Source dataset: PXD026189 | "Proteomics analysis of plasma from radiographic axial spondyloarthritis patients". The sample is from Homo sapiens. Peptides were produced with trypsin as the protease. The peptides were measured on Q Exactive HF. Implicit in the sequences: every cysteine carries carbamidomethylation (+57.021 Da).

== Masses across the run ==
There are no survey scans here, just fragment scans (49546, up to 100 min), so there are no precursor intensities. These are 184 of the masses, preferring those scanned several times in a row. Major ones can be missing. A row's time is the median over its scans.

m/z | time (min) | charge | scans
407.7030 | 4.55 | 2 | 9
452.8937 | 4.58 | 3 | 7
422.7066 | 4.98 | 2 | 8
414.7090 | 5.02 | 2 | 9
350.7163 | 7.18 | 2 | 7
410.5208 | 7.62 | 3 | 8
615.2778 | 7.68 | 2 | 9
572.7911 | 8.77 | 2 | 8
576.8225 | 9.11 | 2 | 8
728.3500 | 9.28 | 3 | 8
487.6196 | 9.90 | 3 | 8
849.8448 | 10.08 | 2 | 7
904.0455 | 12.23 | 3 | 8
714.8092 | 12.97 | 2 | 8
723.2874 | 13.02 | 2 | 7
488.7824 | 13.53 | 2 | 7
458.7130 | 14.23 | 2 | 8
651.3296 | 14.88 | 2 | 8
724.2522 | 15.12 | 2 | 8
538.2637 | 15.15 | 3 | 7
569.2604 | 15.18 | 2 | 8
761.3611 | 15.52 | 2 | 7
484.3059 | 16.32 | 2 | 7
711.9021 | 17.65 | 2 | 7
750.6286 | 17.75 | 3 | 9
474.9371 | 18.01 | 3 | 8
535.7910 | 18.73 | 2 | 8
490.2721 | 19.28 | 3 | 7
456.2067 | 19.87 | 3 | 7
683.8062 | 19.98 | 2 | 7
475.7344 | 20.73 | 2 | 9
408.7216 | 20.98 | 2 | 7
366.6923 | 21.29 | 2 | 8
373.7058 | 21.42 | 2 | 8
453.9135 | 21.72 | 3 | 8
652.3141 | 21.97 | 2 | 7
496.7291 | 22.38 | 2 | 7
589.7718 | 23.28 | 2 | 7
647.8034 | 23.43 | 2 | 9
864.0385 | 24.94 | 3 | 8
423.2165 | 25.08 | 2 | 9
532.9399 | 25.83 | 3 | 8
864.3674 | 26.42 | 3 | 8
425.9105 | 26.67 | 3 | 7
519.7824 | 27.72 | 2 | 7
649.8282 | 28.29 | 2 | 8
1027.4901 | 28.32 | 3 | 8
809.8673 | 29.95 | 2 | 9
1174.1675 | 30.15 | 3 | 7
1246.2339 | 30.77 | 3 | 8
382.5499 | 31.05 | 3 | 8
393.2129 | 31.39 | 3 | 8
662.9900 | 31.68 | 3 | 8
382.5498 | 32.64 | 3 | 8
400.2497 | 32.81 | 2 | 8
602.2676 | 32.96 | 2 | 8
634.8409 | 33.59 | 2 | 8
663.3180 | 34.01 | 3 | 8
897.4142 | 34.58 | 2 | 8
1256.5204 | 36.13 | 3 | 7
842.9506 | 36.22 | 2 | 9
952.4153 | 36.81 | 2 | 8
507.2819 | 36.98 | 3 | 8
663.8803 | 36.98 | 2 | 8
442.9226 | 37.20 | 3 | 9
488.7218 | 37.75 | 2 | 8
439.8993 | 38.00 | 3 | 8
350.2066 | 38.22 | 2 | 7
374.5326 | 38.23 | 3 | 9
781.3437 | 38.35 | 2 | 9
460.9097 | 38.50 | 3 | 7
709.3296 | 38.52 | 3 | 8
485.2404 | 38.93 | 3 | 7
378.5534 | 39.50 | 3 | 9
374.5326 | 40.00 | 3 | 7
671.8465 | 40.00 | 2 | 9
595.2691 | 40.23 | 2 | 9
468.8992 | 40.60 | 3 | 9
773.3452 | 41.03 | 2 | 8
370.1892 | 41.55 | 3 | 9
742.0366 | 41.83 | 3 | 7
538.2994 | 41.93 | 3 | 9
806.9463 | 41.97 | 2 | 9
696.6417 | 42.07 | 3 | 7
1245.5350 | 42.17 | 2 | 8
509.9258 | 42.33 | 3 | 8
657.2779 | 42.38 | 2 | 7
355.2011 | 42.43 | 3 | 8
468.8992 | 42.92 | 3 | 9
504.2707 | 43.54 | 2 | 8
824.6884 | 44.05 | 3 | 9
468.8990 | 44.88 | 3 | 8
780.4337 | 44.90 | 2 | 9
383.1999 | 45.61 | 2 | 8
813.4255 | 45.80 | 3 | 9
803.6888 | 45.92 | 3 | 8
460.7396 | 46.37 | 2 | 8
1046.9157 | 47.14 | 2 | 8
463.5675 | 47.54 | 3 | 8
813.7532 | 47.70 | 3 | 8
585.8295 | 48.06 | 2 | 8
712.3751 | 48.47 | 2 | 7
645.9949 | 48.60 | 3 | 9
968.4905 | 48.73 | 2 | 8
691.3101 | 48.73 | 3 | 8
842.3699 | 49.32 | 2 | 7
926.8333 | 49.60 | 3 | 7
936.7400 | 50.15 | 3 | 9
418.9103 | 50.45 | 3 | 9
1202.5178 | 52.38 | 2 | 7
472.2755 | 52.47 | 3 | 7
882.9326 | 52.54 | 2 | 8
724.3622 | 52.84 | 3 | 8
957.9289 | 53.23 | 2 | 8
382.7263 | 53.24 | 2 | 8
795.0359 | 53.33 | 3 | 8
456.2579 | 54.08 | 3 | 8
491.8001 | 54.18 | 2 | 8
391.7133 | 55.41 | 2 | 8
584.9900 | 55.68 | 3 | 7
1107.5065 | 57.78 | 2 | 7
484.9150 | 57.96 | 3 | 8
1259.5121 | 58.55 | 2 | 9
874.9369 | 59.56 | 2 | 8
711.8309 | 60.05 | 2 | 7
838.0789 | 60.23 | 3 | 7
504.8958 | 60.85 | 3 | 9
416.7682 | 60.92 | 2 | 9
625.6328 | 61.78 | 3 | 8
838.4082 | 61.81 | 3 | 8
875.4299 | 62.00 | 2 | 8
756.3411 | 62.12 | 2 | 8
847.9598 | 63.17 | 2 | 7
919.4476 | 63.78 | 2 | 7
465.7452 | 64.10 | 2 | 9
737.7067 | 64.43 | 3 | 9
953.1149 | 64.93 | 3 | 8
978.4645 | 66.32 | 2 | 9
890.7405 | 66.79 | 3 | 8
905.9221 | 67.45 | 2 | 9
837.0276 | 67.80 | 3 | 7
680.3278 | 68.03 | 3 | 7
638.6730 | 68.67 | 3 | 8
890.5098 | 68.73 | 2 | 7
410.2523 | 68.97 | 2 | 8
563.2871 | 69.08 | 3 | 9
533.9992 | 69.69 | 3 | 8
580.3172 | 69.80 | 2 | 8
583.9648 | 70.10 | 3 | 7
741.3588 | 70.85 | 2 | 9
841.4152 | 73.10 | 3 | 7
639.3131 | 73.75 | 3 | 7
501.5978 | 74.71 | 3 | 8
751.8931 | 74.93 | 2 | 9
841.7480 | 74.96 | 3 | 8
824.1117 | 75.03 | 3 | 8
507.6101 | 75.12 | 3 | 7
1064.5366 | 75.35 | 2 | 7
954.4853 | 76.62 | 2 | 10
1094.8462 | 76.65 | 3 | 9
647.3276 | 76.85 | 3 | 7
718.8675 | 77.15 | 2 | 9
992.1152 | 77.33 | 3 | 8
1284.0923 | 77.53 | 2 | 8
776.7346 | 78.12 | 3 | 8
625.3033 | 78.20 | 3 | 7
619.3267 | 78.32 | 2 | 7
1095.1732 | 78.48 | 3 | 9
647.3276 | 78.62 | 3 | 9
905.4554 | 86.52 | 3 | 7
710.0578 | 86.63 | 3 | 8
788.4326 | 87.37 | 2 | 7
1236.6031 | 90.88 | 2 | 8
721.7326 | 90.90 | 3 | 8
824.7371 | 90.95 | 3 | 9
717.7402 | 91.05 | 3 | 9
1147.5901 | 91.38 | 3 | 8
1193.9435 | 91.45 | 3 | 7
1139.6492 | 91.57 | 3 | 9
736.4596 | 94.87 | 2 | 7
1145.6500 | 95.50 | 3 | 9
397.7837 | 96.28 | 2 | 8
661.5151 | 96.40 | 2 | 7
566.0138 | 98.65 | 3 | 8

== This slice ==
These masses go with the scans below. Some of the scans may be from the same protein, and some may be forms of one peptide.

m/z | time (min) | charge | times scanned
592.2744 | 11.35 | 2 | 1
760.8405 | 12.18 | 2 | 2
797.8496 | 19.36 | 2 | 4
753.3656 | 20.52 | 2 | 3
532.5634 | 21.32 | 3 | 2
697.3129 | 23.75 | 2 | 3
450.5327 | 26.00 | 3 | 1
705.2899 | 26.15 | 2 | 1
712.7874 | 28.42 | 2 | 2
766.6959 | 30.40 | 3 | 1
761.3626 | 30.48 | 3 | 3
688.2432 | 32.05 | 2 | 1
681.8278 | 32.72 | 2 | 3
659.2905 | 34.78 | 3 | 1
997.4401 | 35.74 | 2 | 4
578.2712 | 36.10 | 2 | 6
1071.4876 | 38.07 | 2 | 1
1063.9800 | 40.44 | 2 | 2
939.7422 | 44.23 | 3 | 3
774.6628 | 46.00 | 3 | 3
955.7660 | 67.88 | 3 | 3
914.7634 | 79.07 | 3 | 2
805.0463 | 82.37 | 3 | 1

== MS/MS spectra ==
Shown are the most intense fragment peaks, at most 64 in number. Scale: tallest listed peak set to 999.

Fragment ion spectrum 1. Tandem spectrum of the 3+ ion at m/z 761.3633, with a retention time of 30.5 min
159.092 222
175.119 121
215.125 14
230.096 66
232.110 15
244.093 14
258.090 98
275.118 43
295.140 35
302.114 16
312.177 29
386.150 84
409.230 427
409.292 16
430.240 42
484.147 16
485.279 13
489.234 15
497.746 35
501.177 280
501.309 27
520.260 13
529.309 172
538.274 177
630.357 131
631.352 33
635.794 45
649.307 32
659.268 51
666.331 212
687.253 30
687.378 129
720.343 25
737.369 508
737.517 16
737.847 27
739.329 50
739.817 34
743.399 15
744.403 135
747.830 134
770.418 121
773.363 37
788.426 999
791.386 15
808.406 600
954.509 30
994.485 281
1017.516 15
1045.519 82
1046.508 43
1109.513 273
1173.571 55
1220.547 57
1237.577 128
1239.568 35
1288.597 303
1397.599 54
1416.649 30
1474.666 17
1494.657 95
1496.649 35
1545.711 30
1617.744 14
Likeliest peptide: RATTVTGTPCQDWAAQEPHR
Confidence in the match: 0.99
Alternatives: -
From: Plasminogen (PLG, P00747)
Peaks accounted for: y1 175.119, y2 312.177, y3 409.230, y4 538.274, y5 666.331, y6 737.369, y7 808.406, y8 994.485, y8^2 497.746, y9 1109.513, y10 1237.577, y11 1397.599, y12 1494.657, y12^2 747.830, b4 430.240, b5 529.309, b6 630.357, b7 687.378, b8 788.426, b10 1045.519, b11 1173.571, b12 1288.597, b13 1474.666, b13^2 737.847, b14 1545.711, b14^2 773.363, y4-H2O 520.260, y5-NH3 649.307, y6-NH3 720.343, y7-NH3 791.386, y8-NH3^2 489.234, y10-NH3 1220.547, b8-H2O 770.418, b12-H2O^2 635.794, a10 1017.516, int PC-CO 230.096, int QD 244.093, int PC 258.090, int DW 302.114, int PCQ 386.150, int PCQD 501.177, int PCQDW 687.253, imm(W) 159.092

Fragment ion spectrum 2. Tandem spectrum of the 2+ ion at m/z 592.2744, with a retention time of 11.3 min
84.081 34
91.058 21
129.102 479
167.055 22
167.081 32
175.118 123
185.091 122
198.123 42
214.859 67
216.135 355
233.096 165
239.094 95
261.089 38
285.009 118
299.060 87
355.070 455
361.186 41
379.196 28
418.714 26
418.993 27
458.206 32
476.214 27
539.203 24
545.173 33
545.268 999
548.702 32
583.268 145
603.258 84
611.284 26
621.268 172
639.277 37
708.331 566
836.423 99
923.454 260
Likeliest peptide: Q[+0.9840]MSKYPSGER
Confidence in the match: 0.95
Alternatives: -
From: Complement factor H (CFH, P08603) (or a close relative)
Peaks accounted for: y1 175.118, y3 361.186, y5 545.268, y6 708.331, y7 836.423, y7^2 418.714, y8 923.454, b2 261.089, b4 476.214, b5 639.277, b4-H2O 458.206, b5-H2O 621.268, a2 233.096, a5 611.284, precursor-H2O^2 583.268, int PS-H2O 167.081, int PS 185.091, int SK-H2O 198.123, int SK 216.135, int SKY 379.196, imm(K-NH3) 84.081

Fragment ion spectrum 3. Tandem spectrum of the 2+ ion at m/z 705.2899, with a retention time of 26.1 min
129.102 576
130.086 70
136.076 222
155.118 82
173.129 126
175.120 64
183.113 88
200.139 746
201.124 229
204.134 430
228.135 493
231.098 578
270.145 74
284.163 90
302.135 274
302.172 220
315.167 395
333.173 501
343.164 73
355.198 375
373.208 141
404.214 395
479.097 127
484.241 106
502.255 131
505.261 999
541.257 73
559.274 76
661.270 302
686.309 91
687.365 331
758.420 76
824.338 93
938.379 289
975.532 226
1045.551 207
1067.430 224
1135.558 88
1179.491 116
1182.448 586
Likeliest peptide: NLDENYCRNPD
Confidence in the match: 0.99
Alternatives: -
From: Plasminogen (PLG, P00747)
Peaks accounted for: y2 231.098, y5 661.270, y6 824.338, y7 938.379, y8 1067.430, y9 1182.448, b2 228.135, b3 343.164, b9 1179.491, a2 200.139, a3 315.167, imm(Y) 136.076

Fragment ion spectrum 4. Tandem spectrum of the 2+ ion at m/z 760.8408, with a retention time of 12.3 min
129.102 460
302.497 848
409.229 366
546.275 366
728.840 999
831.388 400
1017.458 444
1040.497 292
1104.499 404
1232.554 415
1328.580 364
Likeliest peptide: KCQSWSSM[+15.9949]TPHR
Confidence in the match: 0.90
Alternatives: -
From: Plasminogen (PLG, P00747)
Peaks accounted for: y3 409.229, y7 831.388, y8 1017.458, y9 1104.499, y10 1232.554, y9-CH4SO 1040.497, y11-CH4SO 1328.580, precursor-CH4SO^2 728.840

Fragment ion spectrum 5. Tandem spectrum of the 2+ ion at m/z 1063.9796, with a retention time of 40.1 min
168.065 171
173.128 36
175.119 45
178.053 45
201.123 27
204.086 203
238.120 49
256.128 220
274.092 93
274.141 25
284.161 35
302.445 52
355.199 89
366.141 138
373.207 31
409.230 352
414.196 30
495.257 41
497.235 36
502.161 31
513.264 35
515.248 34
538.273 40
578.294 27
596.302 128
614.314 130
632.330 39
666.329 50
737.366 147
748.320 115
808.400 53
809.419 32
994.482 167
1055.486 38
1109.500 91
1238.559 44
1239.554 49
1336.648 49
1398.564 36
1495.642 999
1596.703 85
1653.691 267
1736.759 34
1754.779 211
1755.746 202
Relative to scan 1, the neutral mass is about 155.12 Da lighter. The peaks in common include that scan's y1, y3, y4, y5, y6, y7, y8 and y9.
Likeliest peptide: ATTVTGTPCQ[+0.9840]DWAAQEPHR
Confidence in the match: 0.99
Alternatives: -
From: Plasminogen (PLG, P00747)
Peaks accounted for: y1 175.119, y3 409.230, y4 538.273, y5 666.329, y6 737.366, y7 808.400, y8 994.482, y9 1109.500, y10 1238.559, y11 1398.564, y12 1495.642, y12^2 748.320, y13 1596.703, y14 1653.691, y15 1754.779, b3 274.141, b4 373.207, b7 632.330, y15-H2O 1736.759, b3-H2O 256.128, b4-H2O 355.199, b6-H2O 513.264, b7-H2O 614.314, precursor-NH3^2 1055.486, int TV-CO 173.128, int TV 201.123, int PCQ[+0.9840]D 502.161, y10+i 1239.554

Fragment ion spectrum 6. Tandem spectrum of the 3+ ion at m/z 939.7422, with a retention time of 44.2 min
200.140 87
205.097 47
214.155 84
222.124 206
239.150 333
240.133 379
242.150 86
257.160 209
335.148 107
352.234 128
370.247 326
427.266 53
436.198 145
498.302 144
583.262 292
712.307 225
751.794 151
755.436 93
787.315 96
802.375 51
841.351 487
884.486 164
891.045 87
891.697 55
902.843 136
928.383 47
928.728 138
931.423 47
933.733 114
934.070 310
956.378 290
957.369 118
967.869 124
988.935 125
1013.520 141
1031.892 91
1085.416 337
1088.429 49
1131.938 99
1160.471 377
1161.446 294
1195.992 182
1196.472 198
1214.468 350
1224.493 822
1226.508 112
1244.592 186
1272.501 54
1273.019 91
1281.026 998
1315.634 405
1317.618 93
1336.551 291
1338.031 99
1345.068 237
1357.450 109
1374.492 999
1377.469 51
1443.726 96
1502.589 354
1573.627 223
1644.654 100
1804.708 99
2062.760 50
Likeliest peptide: KQLGAGSIEECAAKCEEDEEFTCR
Confidence in the match: 0.99
Alternatives: -
From: Plasminogen (PLG, P00747)
Peaks accounted for: y2 335.148, y3 436.198, y4 583.262, y5 712.307, y6 841.351, y7 956.378, y8 1085.416, y9 1214.468, y10 1374.492, y11 1502.589, y11^2 751.794, y12 1573.627, y12^2 787.315, y13 1644.654, y14 1804.708, y14^2 902.843, y16 2062.760, y16^2 1031.892, y17^2 1088.429, y18^2 1131.938, y19^2 1160.471, y20^2 1195.992, y21^2 1224.493, y22^2 1281.026, y23^2 1345.068, b2 257.160, b3 370.247, b4 427.266, b5 498.302, b8 755.436, b9 884.486, b10 1013.520, b12 1244.592, b13 1315.634, b14 1443.726, b15^2 802.375, b17^2 931.423, b18^2 988.935, y9-H2O 1196.472, y10-NH3 1357.450, y22-NH3^2 1272.501, y23-NH3^2 1336.551, b2-H2O 239.150, b2-NH3 240.133, b3-H2O 352.234, precursor-H2O^3 933.733, precursor-NH3^3 934.070, int AK 200.140, int QL-CO 214.155, int QL 242.150

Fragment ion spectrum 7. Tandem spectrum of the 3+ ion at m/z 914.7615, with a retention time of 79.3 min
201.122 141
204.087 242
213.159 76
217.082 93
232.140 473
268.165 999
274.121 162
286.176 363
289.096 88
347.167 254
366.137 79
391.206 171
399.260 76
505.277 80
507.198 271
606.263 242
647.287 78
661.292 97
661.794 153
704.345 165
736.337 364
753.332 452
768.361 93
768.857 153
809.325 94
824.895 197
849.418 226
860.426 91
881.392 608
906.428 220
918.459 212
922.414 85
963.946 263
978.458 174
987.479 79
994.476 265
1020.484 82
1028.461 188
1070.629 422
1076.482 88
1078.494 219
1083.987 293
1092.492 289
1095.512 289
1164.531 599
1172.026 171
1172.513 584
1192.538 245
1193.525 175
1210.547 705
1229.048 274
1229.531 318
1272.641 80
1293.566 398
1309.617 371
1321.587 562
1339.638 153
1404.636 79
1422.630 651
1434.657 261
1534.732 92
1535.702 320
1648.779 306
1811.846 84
Likeliest peptide: VSVLCQEN[+0.9840]YLIQ[+0.9840]EGEEITCKDGR
Confidence in the match: 0.98
Alternatives: -
From: Complement factor H (CFH, P08603)
Peaks accounted for: y2 232.140, y3 347.167, y6 736.337, y7 849.418, y8 978.458, y10 1164.531, y11 1293.566, y11^2 647.287, y12 1422.630, y13 1535.702, y13^2 768.361, y14 1648.779, y14^2 824.895, y15 1811.846, y15^2 906.428, y16^2 963.946, y17^2 1028.461, y18^2 1092.492, y19^2 1172.513, y20^2 1229.048, b3 286.176, b4 399.260, y18-NH3^2 1083.987, b3-H2O 268.165, b9-H2O 1076.482, int VL 213.159, int LC 274.121, int CQ 289.096, y13^2+i 768.857

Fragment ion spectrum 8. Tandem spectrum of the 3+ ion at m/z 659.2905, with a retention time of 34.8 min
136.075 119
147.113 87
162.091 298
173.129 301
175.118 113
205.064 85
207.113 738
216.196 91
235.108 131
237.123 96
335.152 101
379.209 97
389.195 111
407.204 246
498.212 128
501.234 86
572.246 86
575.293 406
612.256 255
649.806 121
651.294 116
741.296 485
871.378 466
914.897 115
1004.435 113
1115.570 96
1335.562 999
Likeliest peptide: FSPATHPS[-18.0106]EGLEENYCR
Confidence in the match: 0.30
Alternatives: FSPATHPSEGLE[-18.0106]ENYCR (0.25); FSPATHPSE[-18.0106]GLEENYCR (0.25)
Too few site-determining ions to place the modification firmly.
From: Plasminogen (PLG, P00747)
Fragments explained for the leading candidate: y1 175.118, y2 335.152, y3 498.212, y4 612.256, y5 741.296, y11 1335.562, y15^2 871.378, y16^2 914.897, b2 235.108, a2 207.113, int PATH 407.204, imm(Y) 136.075

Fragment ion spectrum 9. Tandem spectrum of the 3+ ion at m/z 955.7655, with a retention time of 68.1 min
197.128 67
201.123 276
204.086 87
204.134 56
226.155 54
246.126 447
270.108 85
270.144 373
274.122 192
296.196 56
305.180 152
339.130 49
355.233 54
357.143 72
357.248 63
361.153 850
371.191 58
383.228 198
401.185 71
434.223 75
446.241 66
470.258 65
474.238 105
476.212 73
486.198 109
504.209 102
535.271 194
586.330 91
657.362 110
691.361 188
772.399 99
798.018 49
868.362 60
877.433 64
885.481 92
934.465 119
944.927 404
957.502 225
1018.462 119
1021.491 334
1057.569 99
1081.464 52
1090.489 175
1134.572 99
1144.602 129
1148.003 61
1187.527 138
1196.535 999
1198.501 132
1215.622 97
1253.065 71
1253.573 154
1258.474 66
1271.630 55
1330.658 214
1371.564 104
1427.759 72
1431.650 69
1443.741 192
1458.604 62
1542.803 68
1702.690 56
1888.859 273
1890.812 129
Likeliest peptide: TVCLPDGSFPSGSECHISGWGVTETGK
Confidence in the match: 0.99
Alternatives: -
From: Factor VII-activating protease (HABP2, Q14520)
Peaks accounted for: y2 204.134, y3 305.180, y4 434.223, y5 535.271, y7 691.361, y8 877.433, y9 934.465, y10 1021.491, y11 1134.572, y12 1271.630, y13 1431.650, y18 1888.859, y18^2 944.927, y19^2 1018.462, y21^2 1090.489, y22^2 1148.003, y23^2 1196.535, y24^2 1253.065, b2 201.123, b3 361.153, b4 474.238, y21-H2O^2 1081.464, y23-H2O^2 1187.527, a4 446.241, int CL-CO 246.126, int PDG 270.108, int CL 274.122, int CLPD 486.198, int PDGSF 504.209, y24^2+i 1253.573

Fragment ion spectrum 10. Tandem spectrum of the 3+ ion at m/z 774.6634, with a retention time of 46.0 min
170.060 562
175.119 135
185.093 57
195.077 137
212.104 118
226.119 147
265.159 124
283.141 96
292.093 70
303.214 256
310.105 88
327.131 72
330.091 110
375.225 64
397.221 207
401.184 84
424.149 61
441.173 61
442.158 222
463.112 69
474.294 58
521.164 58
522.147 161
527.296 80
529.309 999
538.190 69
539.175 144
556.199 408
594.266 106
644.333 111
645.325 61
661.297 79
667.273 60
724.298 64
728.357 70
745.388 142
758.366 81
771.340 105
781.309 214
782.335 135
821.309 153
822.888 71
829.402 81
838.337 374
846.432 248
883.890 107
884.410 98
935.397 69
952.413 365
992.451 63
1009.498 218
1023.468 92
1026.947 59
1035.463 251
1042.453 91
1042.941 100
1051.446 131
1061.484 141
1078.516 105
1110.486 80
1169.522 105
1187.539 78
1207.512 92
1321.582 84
Likeliest peptide: NPDNDPQGPW[+31.9898]CYTTDPEKR
Confidence in the match: 0.85
Alternatives: -
From: Plasminogen (PLG, P00747)
Peaks accounted for: y1 175.119, y2 303.214, y4 529.309, y4^2 265.159, y5 644.333, y6 745.388, y7 846.432, y8 1009.498, y9 1169.522, y12^2 771.340, y14^2 883.890, b2 212.104, b3 327.131, b4 441.173, b5 556.199, b7 781.309, b8 838.337, b9 935.397, y6-NH3 728.357, y7-NH3 829.402, b2-NH3 195.077, b3-NH3 310.105, b4-NH3 424.149, b5-H2O 538.190, b5-NH3 539.175, b8-NH3 821.309, int PQ 226.119, int PQG 283.141, int PDND 442.158, int PDNDPQ 667.273

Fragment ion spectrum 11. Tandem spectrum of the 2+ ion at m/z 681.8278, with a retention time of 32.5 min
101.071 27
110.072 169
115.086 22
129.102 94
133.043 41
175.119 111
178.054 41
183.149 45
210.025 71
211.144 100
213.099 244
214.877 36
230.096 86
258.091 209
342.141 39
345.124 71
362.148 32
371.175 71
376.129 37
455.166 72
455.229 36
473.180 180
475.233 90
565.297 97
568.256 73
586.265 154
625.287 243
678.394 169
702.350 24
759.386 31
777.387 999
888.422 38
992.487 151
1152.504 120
Likeliest peptide: IPCSQPPQIEHG
Confidence in the match: 0.99
Alternatives: -
From: Complement factor H (CFH, P08603)
Peaks accounted for: y2 213.099, y3 342.141, y4 455.229, y7 777.387, y9 992.487, y10 1152.504, y11^2 625.287, b2 211.144, b3 371.175, b5 586.265, y7-H2O 759.386, y8-NH3 888.422, b5-H2O 568.256, a2 183.149, int PC-CO 230.096, int PC 258.091, int PCS 345.124, int CSQ 376.129, int PCSQ 473.180, int PPQIE 565.297, imm(Q) 101.071, imm(H) 110.072, imm(C(cam)) 133.043

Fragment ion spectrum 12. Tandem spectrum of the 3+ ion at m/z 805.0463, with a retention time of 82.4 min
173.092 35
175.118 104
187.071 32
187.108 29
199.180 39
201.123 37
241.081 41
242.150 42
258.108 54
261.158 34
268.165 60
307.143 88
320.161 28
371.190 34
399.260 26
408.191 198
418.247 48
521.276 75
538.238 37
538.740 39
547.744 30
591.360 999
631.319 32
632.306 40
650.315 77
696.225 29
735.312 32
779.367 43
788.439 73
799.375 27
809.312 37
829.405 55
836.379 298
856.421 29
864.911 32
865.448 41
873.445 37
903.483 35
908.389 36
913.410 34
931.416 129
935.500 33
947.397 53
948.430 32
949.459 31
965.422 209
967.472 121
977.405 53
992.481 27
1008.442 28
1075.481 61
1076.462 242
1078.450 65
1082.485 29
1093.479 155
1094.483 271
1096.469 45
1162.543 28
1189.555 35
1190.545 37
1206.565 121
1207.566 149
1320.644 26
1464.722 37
Compared with scan 7, this peptide measures about 329.15 Da lighter. Recurring here: that scan's b4. Moved by the same mass, divided by the ion's charge: that scan's y12 to 1093.479 (y9 here), y13 to 1206.565 (y10 here), y16^2 to 799.375 (y13^2 here).
Likeliest peptide: VSVLCQEN[+0.9840]YLIQEGEEITCK
Confidence in the match: 0.65
Alternatives: VSVLCQ[+0.9840]ENYLIQEGEEITCK (0.30)
Too few site-determining ions to place the modification firmly.
From: Complement factor H (CFH, P08603)
Fragments explained for the leading candidate: y2 307.143, y3 408.191, y4 521.276, y5 650.315, y6 779.367, y7 836.379, y8 965.422, y9 1093.479, y10 1206.565, y13^2 799.375, b2 187.108, b4 399.260, b8 931.416, b9 1094.483, b10 1207.566, b11 1320.644, y5-H2O 632.306, y9-H2O 1075.481, y9-H2O^2 538.238, y12-H2O 1464.722, b3-H2O 268.165, b8-H2O 913.410, b9-H2O 1076.462, b10-H2O 1189.555, b10-NH3 1190.545, int EG 187.071, int IQ 242.150, int QE 258.108, int IQE 371.190, y9-H2O^2+i 538.740

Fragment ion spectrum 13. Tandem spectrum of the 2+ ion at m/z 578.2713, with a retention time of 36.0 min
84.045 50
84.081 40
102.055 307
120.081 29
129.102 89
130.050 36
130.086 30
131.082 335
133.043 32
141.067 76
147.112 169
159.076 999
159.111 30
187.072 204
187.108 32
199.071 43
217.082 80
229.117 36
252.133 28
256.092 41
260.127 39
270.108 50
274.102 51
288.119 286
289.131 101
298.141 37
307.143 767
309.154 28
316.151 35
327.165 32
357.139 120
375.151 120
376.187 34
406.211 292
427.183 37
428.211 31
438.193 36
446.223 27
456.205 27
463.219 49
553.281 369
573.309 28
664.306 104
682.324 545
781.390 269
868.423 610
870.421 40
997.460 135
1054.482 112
Likeliest peptide: TGESVEFVCK
Confidence in the match: 0.99
Alternatives: -
From: Complement factor H (CFH, P08603)
Peaks accounted for: y1 147.112, y2 307.143, y3 406.211, y4 553.281, y5 682.324, y6 781.390, y7 868.423, y8 997.460, y9 1054.482, b2 159.076, b3 288.119, b4 375.151, y1-H2O 129.102, y1-NH3 130.086, y2-H2O 289.131, y5-H2O 664.306, b2-H2O 141.067, b3-H2O 270.108, b4-H2O 357.139, b5-H2O 456.205, a2 131.082, a3 260.127, int SV-CO 159.111, int GE 187.072, int SV 187.108, int ES-H2O 199.071, int ES 217.082, int VE 229.117, int GES-H2O 256.092, int GES 274.102, int ESV-H2O 298.141, int ESV 316.151, int VEF 376.187, int SVEF 463.219, imm(E-H2O) 84.045, imm(K-NH3) 84.081, imm(E) 102.055, imm(F) 120.081, imm(C(cam)) 133.043

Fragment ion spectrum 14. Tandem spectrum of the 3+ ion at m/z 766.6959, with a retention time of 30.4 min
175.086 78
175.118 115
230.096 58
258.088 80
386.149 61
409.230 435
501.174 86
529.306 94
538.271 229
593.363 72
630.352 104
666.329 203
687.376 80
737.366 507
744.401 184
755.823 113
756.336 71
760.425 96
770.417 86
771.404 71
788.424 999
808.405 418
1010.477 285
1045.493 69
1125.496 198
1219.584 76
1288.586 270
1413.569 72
Compared with scan 1, this peptide measures about 16.00 Da heavier. The peaks in common include that scan's b8, b12, y1, y3, y4, y5, y6 and y7. Moved by the same mass, divided by the ion's charge: scan 1's y8 to 1010.477, y9 to 1125.496, y12^2 to 755.823.
Likeliest peptide: RATTVTGTPCQDW[+15.9949]AAQEPHR
Confidence in the match: 0.90
Alternatives: -
From: Plasminogen (PLG, P00747)
Peaks accounted for: y1 175.118, y3 409.230, y4 538.271, y5 666.329, y6 737.366, y7 808.405, y8 1010.477, y9 1125.496, y12^2 755.823, b5 529.306, b6 630.352, b7 687.376, b8 788.424, b10 1045.493, b12 1288.586, b8-H2O 770.417, b8-NH3 771.404, a8 760.425, int PC-CO 230.096, int PC 258.088, int PCQ 386.149, int PCQD 501.174

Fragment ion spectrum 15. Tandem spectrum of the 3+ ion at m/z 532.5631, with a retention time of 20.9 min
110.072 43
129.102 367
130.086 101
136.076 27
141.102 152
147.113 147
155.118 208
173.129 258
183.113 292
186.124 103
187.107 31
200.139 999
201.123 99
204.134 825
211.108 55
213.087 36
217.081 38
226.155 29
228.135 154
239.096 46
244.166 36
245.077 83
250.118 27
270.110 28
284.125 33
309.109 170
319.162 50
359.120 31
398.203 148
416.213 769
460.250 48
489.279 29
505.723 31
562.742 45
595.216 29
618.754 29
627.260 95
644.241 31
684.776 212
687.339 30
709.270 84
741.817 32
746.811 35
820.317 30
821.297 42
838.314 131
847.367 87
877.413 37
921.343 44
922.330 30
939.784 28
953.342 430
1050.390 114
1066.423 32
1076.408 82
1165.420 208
Likeliest peptide: NLDENYCRN[+0.9840]PDGK
Confidence in the match: 0.90
Alternatives: -
From: Plasminogen (PLG, P00747)
Peaks accounted for: y1 147.113, y2 204.134, y3 319.162, y4 416.213, y6 687.339, y7 847.367, y8^2 505.723, y9^2 562.742, y10^2 627.260, y11^2 684.776, b2 228.135, y1-H2O 129.102, y1-NH3 130.086, y2-H2O 186.124, y2-NH3 187.107, y4-H2O 398.203, y10-NH3^2 618.754, b2-NH3 211.108, a2 200.139, int N[+0.9840]P 213.087, int DE-CO 217.081, int DE 245.077, int PDG 270.110, int DEN 359.120, imm(Y) 136.076

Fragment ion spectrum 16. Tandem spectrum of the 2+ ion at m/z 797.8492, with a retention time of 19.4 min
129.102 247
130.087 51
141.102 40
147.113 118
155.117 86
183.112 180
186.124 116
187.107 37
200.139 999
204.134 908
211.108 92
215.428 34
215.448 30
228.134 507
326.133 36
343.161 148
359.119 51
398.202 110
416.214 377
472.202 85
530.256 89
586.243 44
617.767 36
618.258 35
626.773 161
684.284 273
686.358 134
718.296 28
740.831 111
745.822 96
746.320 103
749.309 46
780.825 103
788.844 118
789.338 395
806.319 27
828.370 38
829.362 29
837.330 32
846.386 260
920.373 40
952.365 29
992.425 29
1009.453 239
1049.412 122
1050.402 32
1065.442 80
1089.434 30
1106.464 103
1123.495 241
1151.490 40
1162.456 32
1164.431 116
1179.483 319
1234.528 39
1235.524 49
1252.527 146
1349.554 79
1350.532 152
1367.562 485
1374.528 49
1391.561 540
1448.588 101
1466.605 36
Against scan 15, the neutral mass is about 0.98 Da lighter. Recurring here: scan 15's b2, y1, y2 and y4. Moved by the same mass, divided by the ion's charge: that scan's y6 to 686.358, y7 to 846.386, y10^2 to 626.773, y11^2 to 684.284.
Likeliest peptide: NLDENYCRNPDGK
Confidence in the match: 0.99
Alternatives: -
From: Plasminogen (PLG, P00747)
Peaks accounted for: y1 147.113, y2 204.134, y4 416.214, y5 530.256, y6 686.358, y7 846.386, y8 1009.453, y9 1123.495, y10 1252.527, y10^2 626.773, y11 1367.562, y11^2 684.284, y12^2 740.831, b2 228.134, b3 343.161, b4 472.202, b5 586.243, b6 749.309, b8 1065.442, b9 1179.483, b11 1391.561, b12 1448.588, y1-H2O 129.102, y1-NH3 130.087, y2-H2O 186.124, y2-NH3 187.107, y4-H2O 398.202, y7-H2O 828.370, y7-NH3 829.362, y8-NH3 992.425, y9-NH3 1106.464, y10-H2O 1234.528, y10-H2O^2 617.767, y10-NH3^2 618.258, y11-H2O 1349.554, y11-NH3 1350.532, b2-NH3 211.108, b3-NH3 326.133, b9-NH3 1162.456, b11-NH3 1374.528, a2 200.139, a9 1151.490, precursor-H2O^2 788.844, precursor-NH3^2 789.338, int DEN 359.119, y10-H2O+i 1235.524

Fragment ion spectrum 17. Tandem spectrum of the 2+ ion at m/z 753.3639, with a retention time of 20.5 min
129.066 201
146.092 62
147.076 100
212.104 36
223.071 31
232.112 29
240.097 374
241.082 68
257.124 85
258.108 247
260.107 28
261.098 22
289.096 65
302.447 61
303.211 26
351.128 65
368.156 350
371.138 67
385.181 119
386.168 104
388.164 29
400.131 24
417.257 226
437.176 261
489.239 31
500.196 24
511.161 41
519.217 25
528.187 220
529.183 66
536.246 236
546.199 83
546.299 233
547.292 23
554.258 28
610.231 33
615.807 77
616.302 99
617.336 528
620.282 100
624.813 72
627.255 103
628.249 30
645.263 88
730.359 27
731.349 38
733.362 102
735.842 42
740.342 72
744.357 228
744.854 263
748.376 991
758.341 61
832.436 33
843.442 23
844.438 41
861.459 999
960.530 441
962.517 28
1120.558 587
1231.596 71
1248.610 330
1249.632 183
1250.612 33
Likeliest peptide: EQQCVIMAENRK
Confidence in the match: 0.99
Alternatives: -
From: Plasminogen (PLG, P00747) (or a close relative)
Peaks accounted for: y2 303.211, y3 417.257, y4 546.299, y5 617.336, y6 748.376, y7 861.459, y8 960.530, y9 1120.558, y10 1248.610, y10^2 624.813, b2 258.108, b3 386.168, b4 546.199, b5 645.263, b6 758.341, y6-H2O 730.359, y6-NH3 731.349, y7-H2O 843.442, y7-NH3 844.438, y10-NH3 1231.596, y10-H2O^2 615.807, y10-NH3^2 616.302, b2-H2O 240.097, b2-NH3 241.082, b3-H2O 368.156, b4-H2O 528.187, b5-H2O 627.255, b6-H2O 740.342, precursor-H2O^2 744.357, precursor-NH3^2 744.854, int CV-CO 232.112, int QQ 257.124, int CV 260.107, int QC 289.096, int QCV 388.164

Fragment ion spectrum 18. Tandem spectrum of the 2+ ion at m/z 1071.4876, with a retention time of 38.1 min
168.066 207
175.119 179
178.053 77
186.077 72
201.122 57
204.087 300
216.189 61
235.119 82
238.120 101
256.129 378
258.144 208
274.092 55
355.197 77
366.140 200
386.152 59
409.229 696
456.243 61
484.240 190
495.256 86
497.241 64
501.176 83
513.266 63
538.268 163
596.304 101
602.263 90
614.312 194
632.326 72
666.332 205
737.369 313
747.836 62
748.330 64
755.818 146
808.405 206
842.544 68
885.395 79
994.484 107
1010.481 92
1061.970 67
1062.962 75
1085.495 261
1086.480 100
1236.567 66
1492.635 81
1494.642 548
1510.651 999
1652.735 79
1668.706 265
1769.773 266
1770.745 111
Relative to scan 14, this peptide measures about 156.11 Da lighter. The peaks in common include scan 14's y1, y3, y4, y5, y6, y7 and y8. Moved by the same mass: scan 14's b8 to 632.326 (b7 here).
Likeliest peptide: ATTVTGTPCQDW[+15.9949]AAQEPHR
Confidence in the match: 0.65
Alternatives: ATTVTGTP[+15.9949]CQDWAAQEPHR (0.05)
Too few site-determining ions to place the modification firmly.
From: Plasminogen (PLG, P00747), if the peptide is right
Fragments explained for the leading candidate: y1 175.119, y3 409.229, y4 538.268, y5 666.332, y6 737.369, y7 808.405, y8 1010.481, y12 1510.651, y14 1668.706, y15 1769.773, y15^2 885.395, b7 632.326, y12-H2O 1492.635, b3-H2O 256.129, b4-H2O 355.197, b5-H2O 456.243, b6-H2O 513.266, b7-H2O 614.312, precursor-NH3^2 1062.962, int TV 201.122, int PH 235.119, int VTG 258.144, int PCQ 386.152, int PCQD 501.176

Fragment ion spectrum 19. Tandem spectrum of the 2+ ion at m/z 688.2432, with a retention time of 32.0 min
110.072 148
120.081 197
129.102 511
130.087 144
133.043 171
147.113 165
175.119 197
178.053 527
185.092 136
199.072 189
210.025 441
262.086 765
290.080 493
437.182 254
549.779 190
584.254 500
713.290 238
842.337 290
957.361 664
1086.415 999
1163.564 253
Likeliest peptide: no confident match

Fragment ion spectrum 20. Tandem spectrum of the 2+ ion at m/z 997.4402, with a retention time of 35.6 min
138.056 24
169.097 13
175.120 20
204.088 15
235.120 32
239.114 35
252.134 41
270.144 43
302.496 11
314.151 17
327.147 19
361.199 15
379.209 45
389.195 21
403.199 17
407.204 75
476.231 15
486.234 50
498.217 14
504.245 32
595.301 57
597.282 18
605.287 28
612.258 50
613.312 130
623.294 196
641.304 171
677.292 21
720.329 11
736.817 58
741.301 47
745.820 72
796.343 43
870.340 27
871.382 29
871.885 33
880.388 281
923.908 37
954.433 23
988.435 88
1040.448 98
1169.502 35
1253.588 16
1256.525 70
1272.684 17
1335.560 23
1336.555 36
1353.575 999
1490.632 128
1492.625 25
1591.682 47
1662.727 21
Likeliest peptide: FSPATHPSEGLEENYCR
Confidence in the match: 0.99
Alternatives: -
From: Plasminogen (PLG, P00747)
Peaks accounted for: y1 175.120, y3 498.217, y4 612.258, y5 741.301, y6 870.340, y8 1040.448, y9 1169.502, y10 1256.525, y11 1353.575, y11^2 677.292, y12 1490.632, y12^2 745.820, y13 1591.682, y13^2 796.343, y14 1662.727, y15^2 880.388, y16^2 923.908, b4 403.199, b5 504.245, b6 641.304, b9 954.433, b12 1253.588, y11-H2O 1335.560, y11-NH3 1336.555, y12-H2O^2 736.817, y15-H2O^2 871.382, y15-NH3^2 871.885, b3-H2O 314.151, b5-H2O 486.234, b6-H2O 623.294, a6 613.312, precursor-H2O^2 988.435, int PA 169.097, int HP 235.120, int TH 239.114, int PAT-H2O 252.134, int PAT 270.144, int PATH 407.204

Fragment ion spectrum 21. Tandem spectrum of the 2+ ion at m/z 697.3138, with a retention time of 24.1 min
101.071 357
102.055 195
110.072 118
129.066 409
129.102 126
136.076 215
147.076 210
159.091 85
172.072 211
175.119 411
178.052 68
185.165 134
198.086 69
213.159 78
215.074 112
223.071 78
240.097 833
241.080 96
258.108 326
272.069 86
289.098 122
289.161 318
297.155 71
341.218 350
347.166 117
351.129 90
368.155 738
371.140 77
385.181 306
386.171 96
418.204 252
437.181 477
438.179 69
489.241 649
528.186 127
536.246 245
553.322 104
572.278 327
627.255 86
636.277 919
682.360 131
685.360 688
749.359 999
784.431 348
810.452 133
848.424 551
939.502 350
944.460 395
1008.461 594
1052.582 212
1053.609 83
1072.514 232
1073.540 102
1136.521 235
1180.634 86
Relative to scan 17, this peptide measures about 112.10 Da lighter. Recurring here: that scan's b2 and b3. Shifted by that mass: scan 17's y6 to 636.277 (y5 here), y7 to 749.359 (y6 here), y8 to 848.424 (y7 here), y9 to 1008.461 (y8 here), y10 to 1136.521 (y9 here).
Likeliest peptide: EQQCVIM[+15.9949]AENR
Confidence in the match: 0.99
Alternatives: -
From: Plasminogen (PLG, P00747) (or a close relative)
Peaks accounted for: y1 175.119, y2 289.161, y3 418.204, y4 489.241, y5 636.277, y6 749.359, y7 848.424, y8 1008.461, y9 1136.521, b2 258.108, b3 386.171, y5-CH4SO 572.278, y6-CH4SO 685.360, y7-CH4SO 784.431, y8-CH4SO 944.460, y9-CH4SO 1072.514, b2-H2O 240.097, b2-NH3 241.080, b3-H2O 368.155, b4-H2O 528.186, b5-H2O 627.255, a1 102.055, int VI-CO 185.165, int VI 213.159, int QC 289.098, imm(Q) 101.071

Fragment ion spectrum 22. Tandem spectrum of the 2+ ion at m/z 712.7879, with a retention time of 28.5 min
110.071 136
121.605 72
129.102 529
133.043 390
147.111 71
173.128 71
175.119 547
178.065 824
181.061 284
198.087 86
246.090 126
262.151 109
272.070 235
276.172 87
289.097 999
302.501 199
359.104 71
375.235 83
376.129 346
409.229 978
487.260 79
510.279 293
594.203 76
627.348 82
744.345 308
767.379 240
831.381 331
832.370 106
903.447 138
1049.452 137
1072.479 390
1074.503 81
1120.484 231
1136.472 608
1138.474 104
Relative to scan 4, this peptide measures about 96.11 Da lighter. Shared peaks include that scan's y3 and y7. Moved by the same mass: scan 4's y10 to 1136.472 (y9 here).
Likeliest peptide: CQSW[+31.9898]SSM[+15.9949]TPHR
Confidence in the match: 0.90
Alternatives: -
From: Plasminogen (PLG, P00747) (or a close relative)
Peaks accounted for: y1 175.119, y3 409.229, y4 510.279, y6 744.345, y7 831.381, y8 1049.452, y9 1136.472, b2 289.097, b3 376.129, b4 594.203, y7-CH4SO 767.379, y9-CH4SO 1072.479, b2-NH3 272.070, b3-NH3 359.104, a1 133.043, imm(H) 110.071

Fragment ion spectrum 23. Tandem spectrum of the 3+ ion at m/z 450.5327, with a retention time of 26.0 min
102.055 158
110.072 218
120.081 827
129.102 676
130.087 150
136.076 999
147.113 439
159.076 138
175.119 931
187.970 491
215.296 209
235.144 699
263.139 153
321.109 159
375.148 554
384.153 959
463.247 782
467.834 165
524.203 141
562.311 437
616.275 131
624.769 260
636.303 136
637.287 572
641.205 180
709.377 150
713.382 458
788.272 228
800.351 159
Likeliest peptide: TGESVEFVCKR, carrying a calcium ion in place of two protons (+37.947 Da) at an undetermined site
Confidence in the match: 0.90
Alternatives: -
From: Complement factor H (CFH, P08603)
Peaks accounted for: y1 175.119, y3 463.247, y4 562.311, y5 709.377, y10^2 624.769, b2 159.076, b4 375.148, b6 641.205, b7 788.272, imm(E) 102.055, imm(F) 120.081

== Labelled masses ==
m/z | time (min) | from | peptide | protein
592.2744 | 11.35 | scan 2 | Q[+0.9840]MSKYPSGER | CFH (or a close relative)
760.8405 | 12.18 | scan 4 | KCQSWSSM[+15.9949]TPHR | PLG
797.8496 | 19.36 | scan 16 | NLDENYCRNPDGK | PLG
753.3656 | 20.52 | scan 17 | EQQCVIMAENRK | PLG (or a close relative)
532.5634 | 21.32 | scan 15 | NLDENYCRN[+0.9840]PDGK | PLG
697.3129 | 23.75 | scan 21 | EQQCVIM[+15.9949]AENR | PLG (or a close relative)
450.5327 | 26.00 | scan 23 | TGESVEFVCKR + a calcium ion in place of two protons (+37.947 Da) (site open) | CFH
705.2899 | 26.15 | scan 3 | NLDENYCRNPD | PLG
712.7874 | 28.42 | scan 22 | CQSW[+31.9898]SSM[+15.9949]TPHR | PLG (or a close relative)
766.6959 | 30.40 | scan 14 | RATTVTGTPCQDW[+15.9949]AAQEPHR | PLG
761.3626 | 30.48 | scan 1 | RATTVTGTPCQDWAAQEPHR | PLG
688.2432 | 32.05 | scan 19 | unknown | -
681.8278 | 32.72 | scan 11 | IPCSQPPQIEHG | CFH
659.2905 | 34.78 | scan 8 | FSPATHPS[-18.0106]EGLEENYCR (site uncertain) | PLG
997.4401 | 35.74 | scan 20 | FSPATHPSEGLEENYCR | PLG
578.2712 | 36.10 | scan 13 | TGESVEFVCK | CFH
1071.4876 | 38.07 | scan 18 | ATTVTGTPCQDW[+15.9949]AAQEPHR (uncertain) | PLG, if the peptide is right
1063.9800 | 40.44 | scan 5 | ATTVTGTPCQ[+0.9840]DWAAQEPHR | PLG
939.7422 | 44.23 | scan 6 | KQLGAGSIEECAAKCEEDEEFTCR | PLG
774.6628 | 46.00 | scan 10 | NPDNDPQGPW[+31.9898]CYTTDPEKR | PLG
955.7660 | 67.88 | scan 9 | TVCLPDGSFPSGSECHISGWGVTETGK | HABP2
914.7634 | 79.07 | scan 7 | VSVLCQEN[+0.9840]YLIQ[+0.9840]EGEEITCKDGR | CFH
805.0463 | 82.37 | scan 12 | VSVLCQEN[+0.9840]YLIQEGEEITCK (site uncertain) | CFH

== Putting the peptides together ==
- Scans 1, 3, 4, 5, 6, 8, 10, 14, 15, 16, 17, 20, 21 and 22: 11 peptides of Plasminogen (PLG, P00747). These scans cover residues 39-62, 70-81, 137-172, 318-330, 397-408 and 493-512 of its 810 residues. 3 of the peptides could also come from a close relative. Scan 18 may belong here too.
- Scans 2, 7, 11, 12, 13 and 23: 6 peptides of Complement factor H (CFH, P08603). These scans cover residues 835-857, 868-879, 1063-1072 and 1193-1203 of its 1231 residues. 1 of the peptides could also come from a close relative.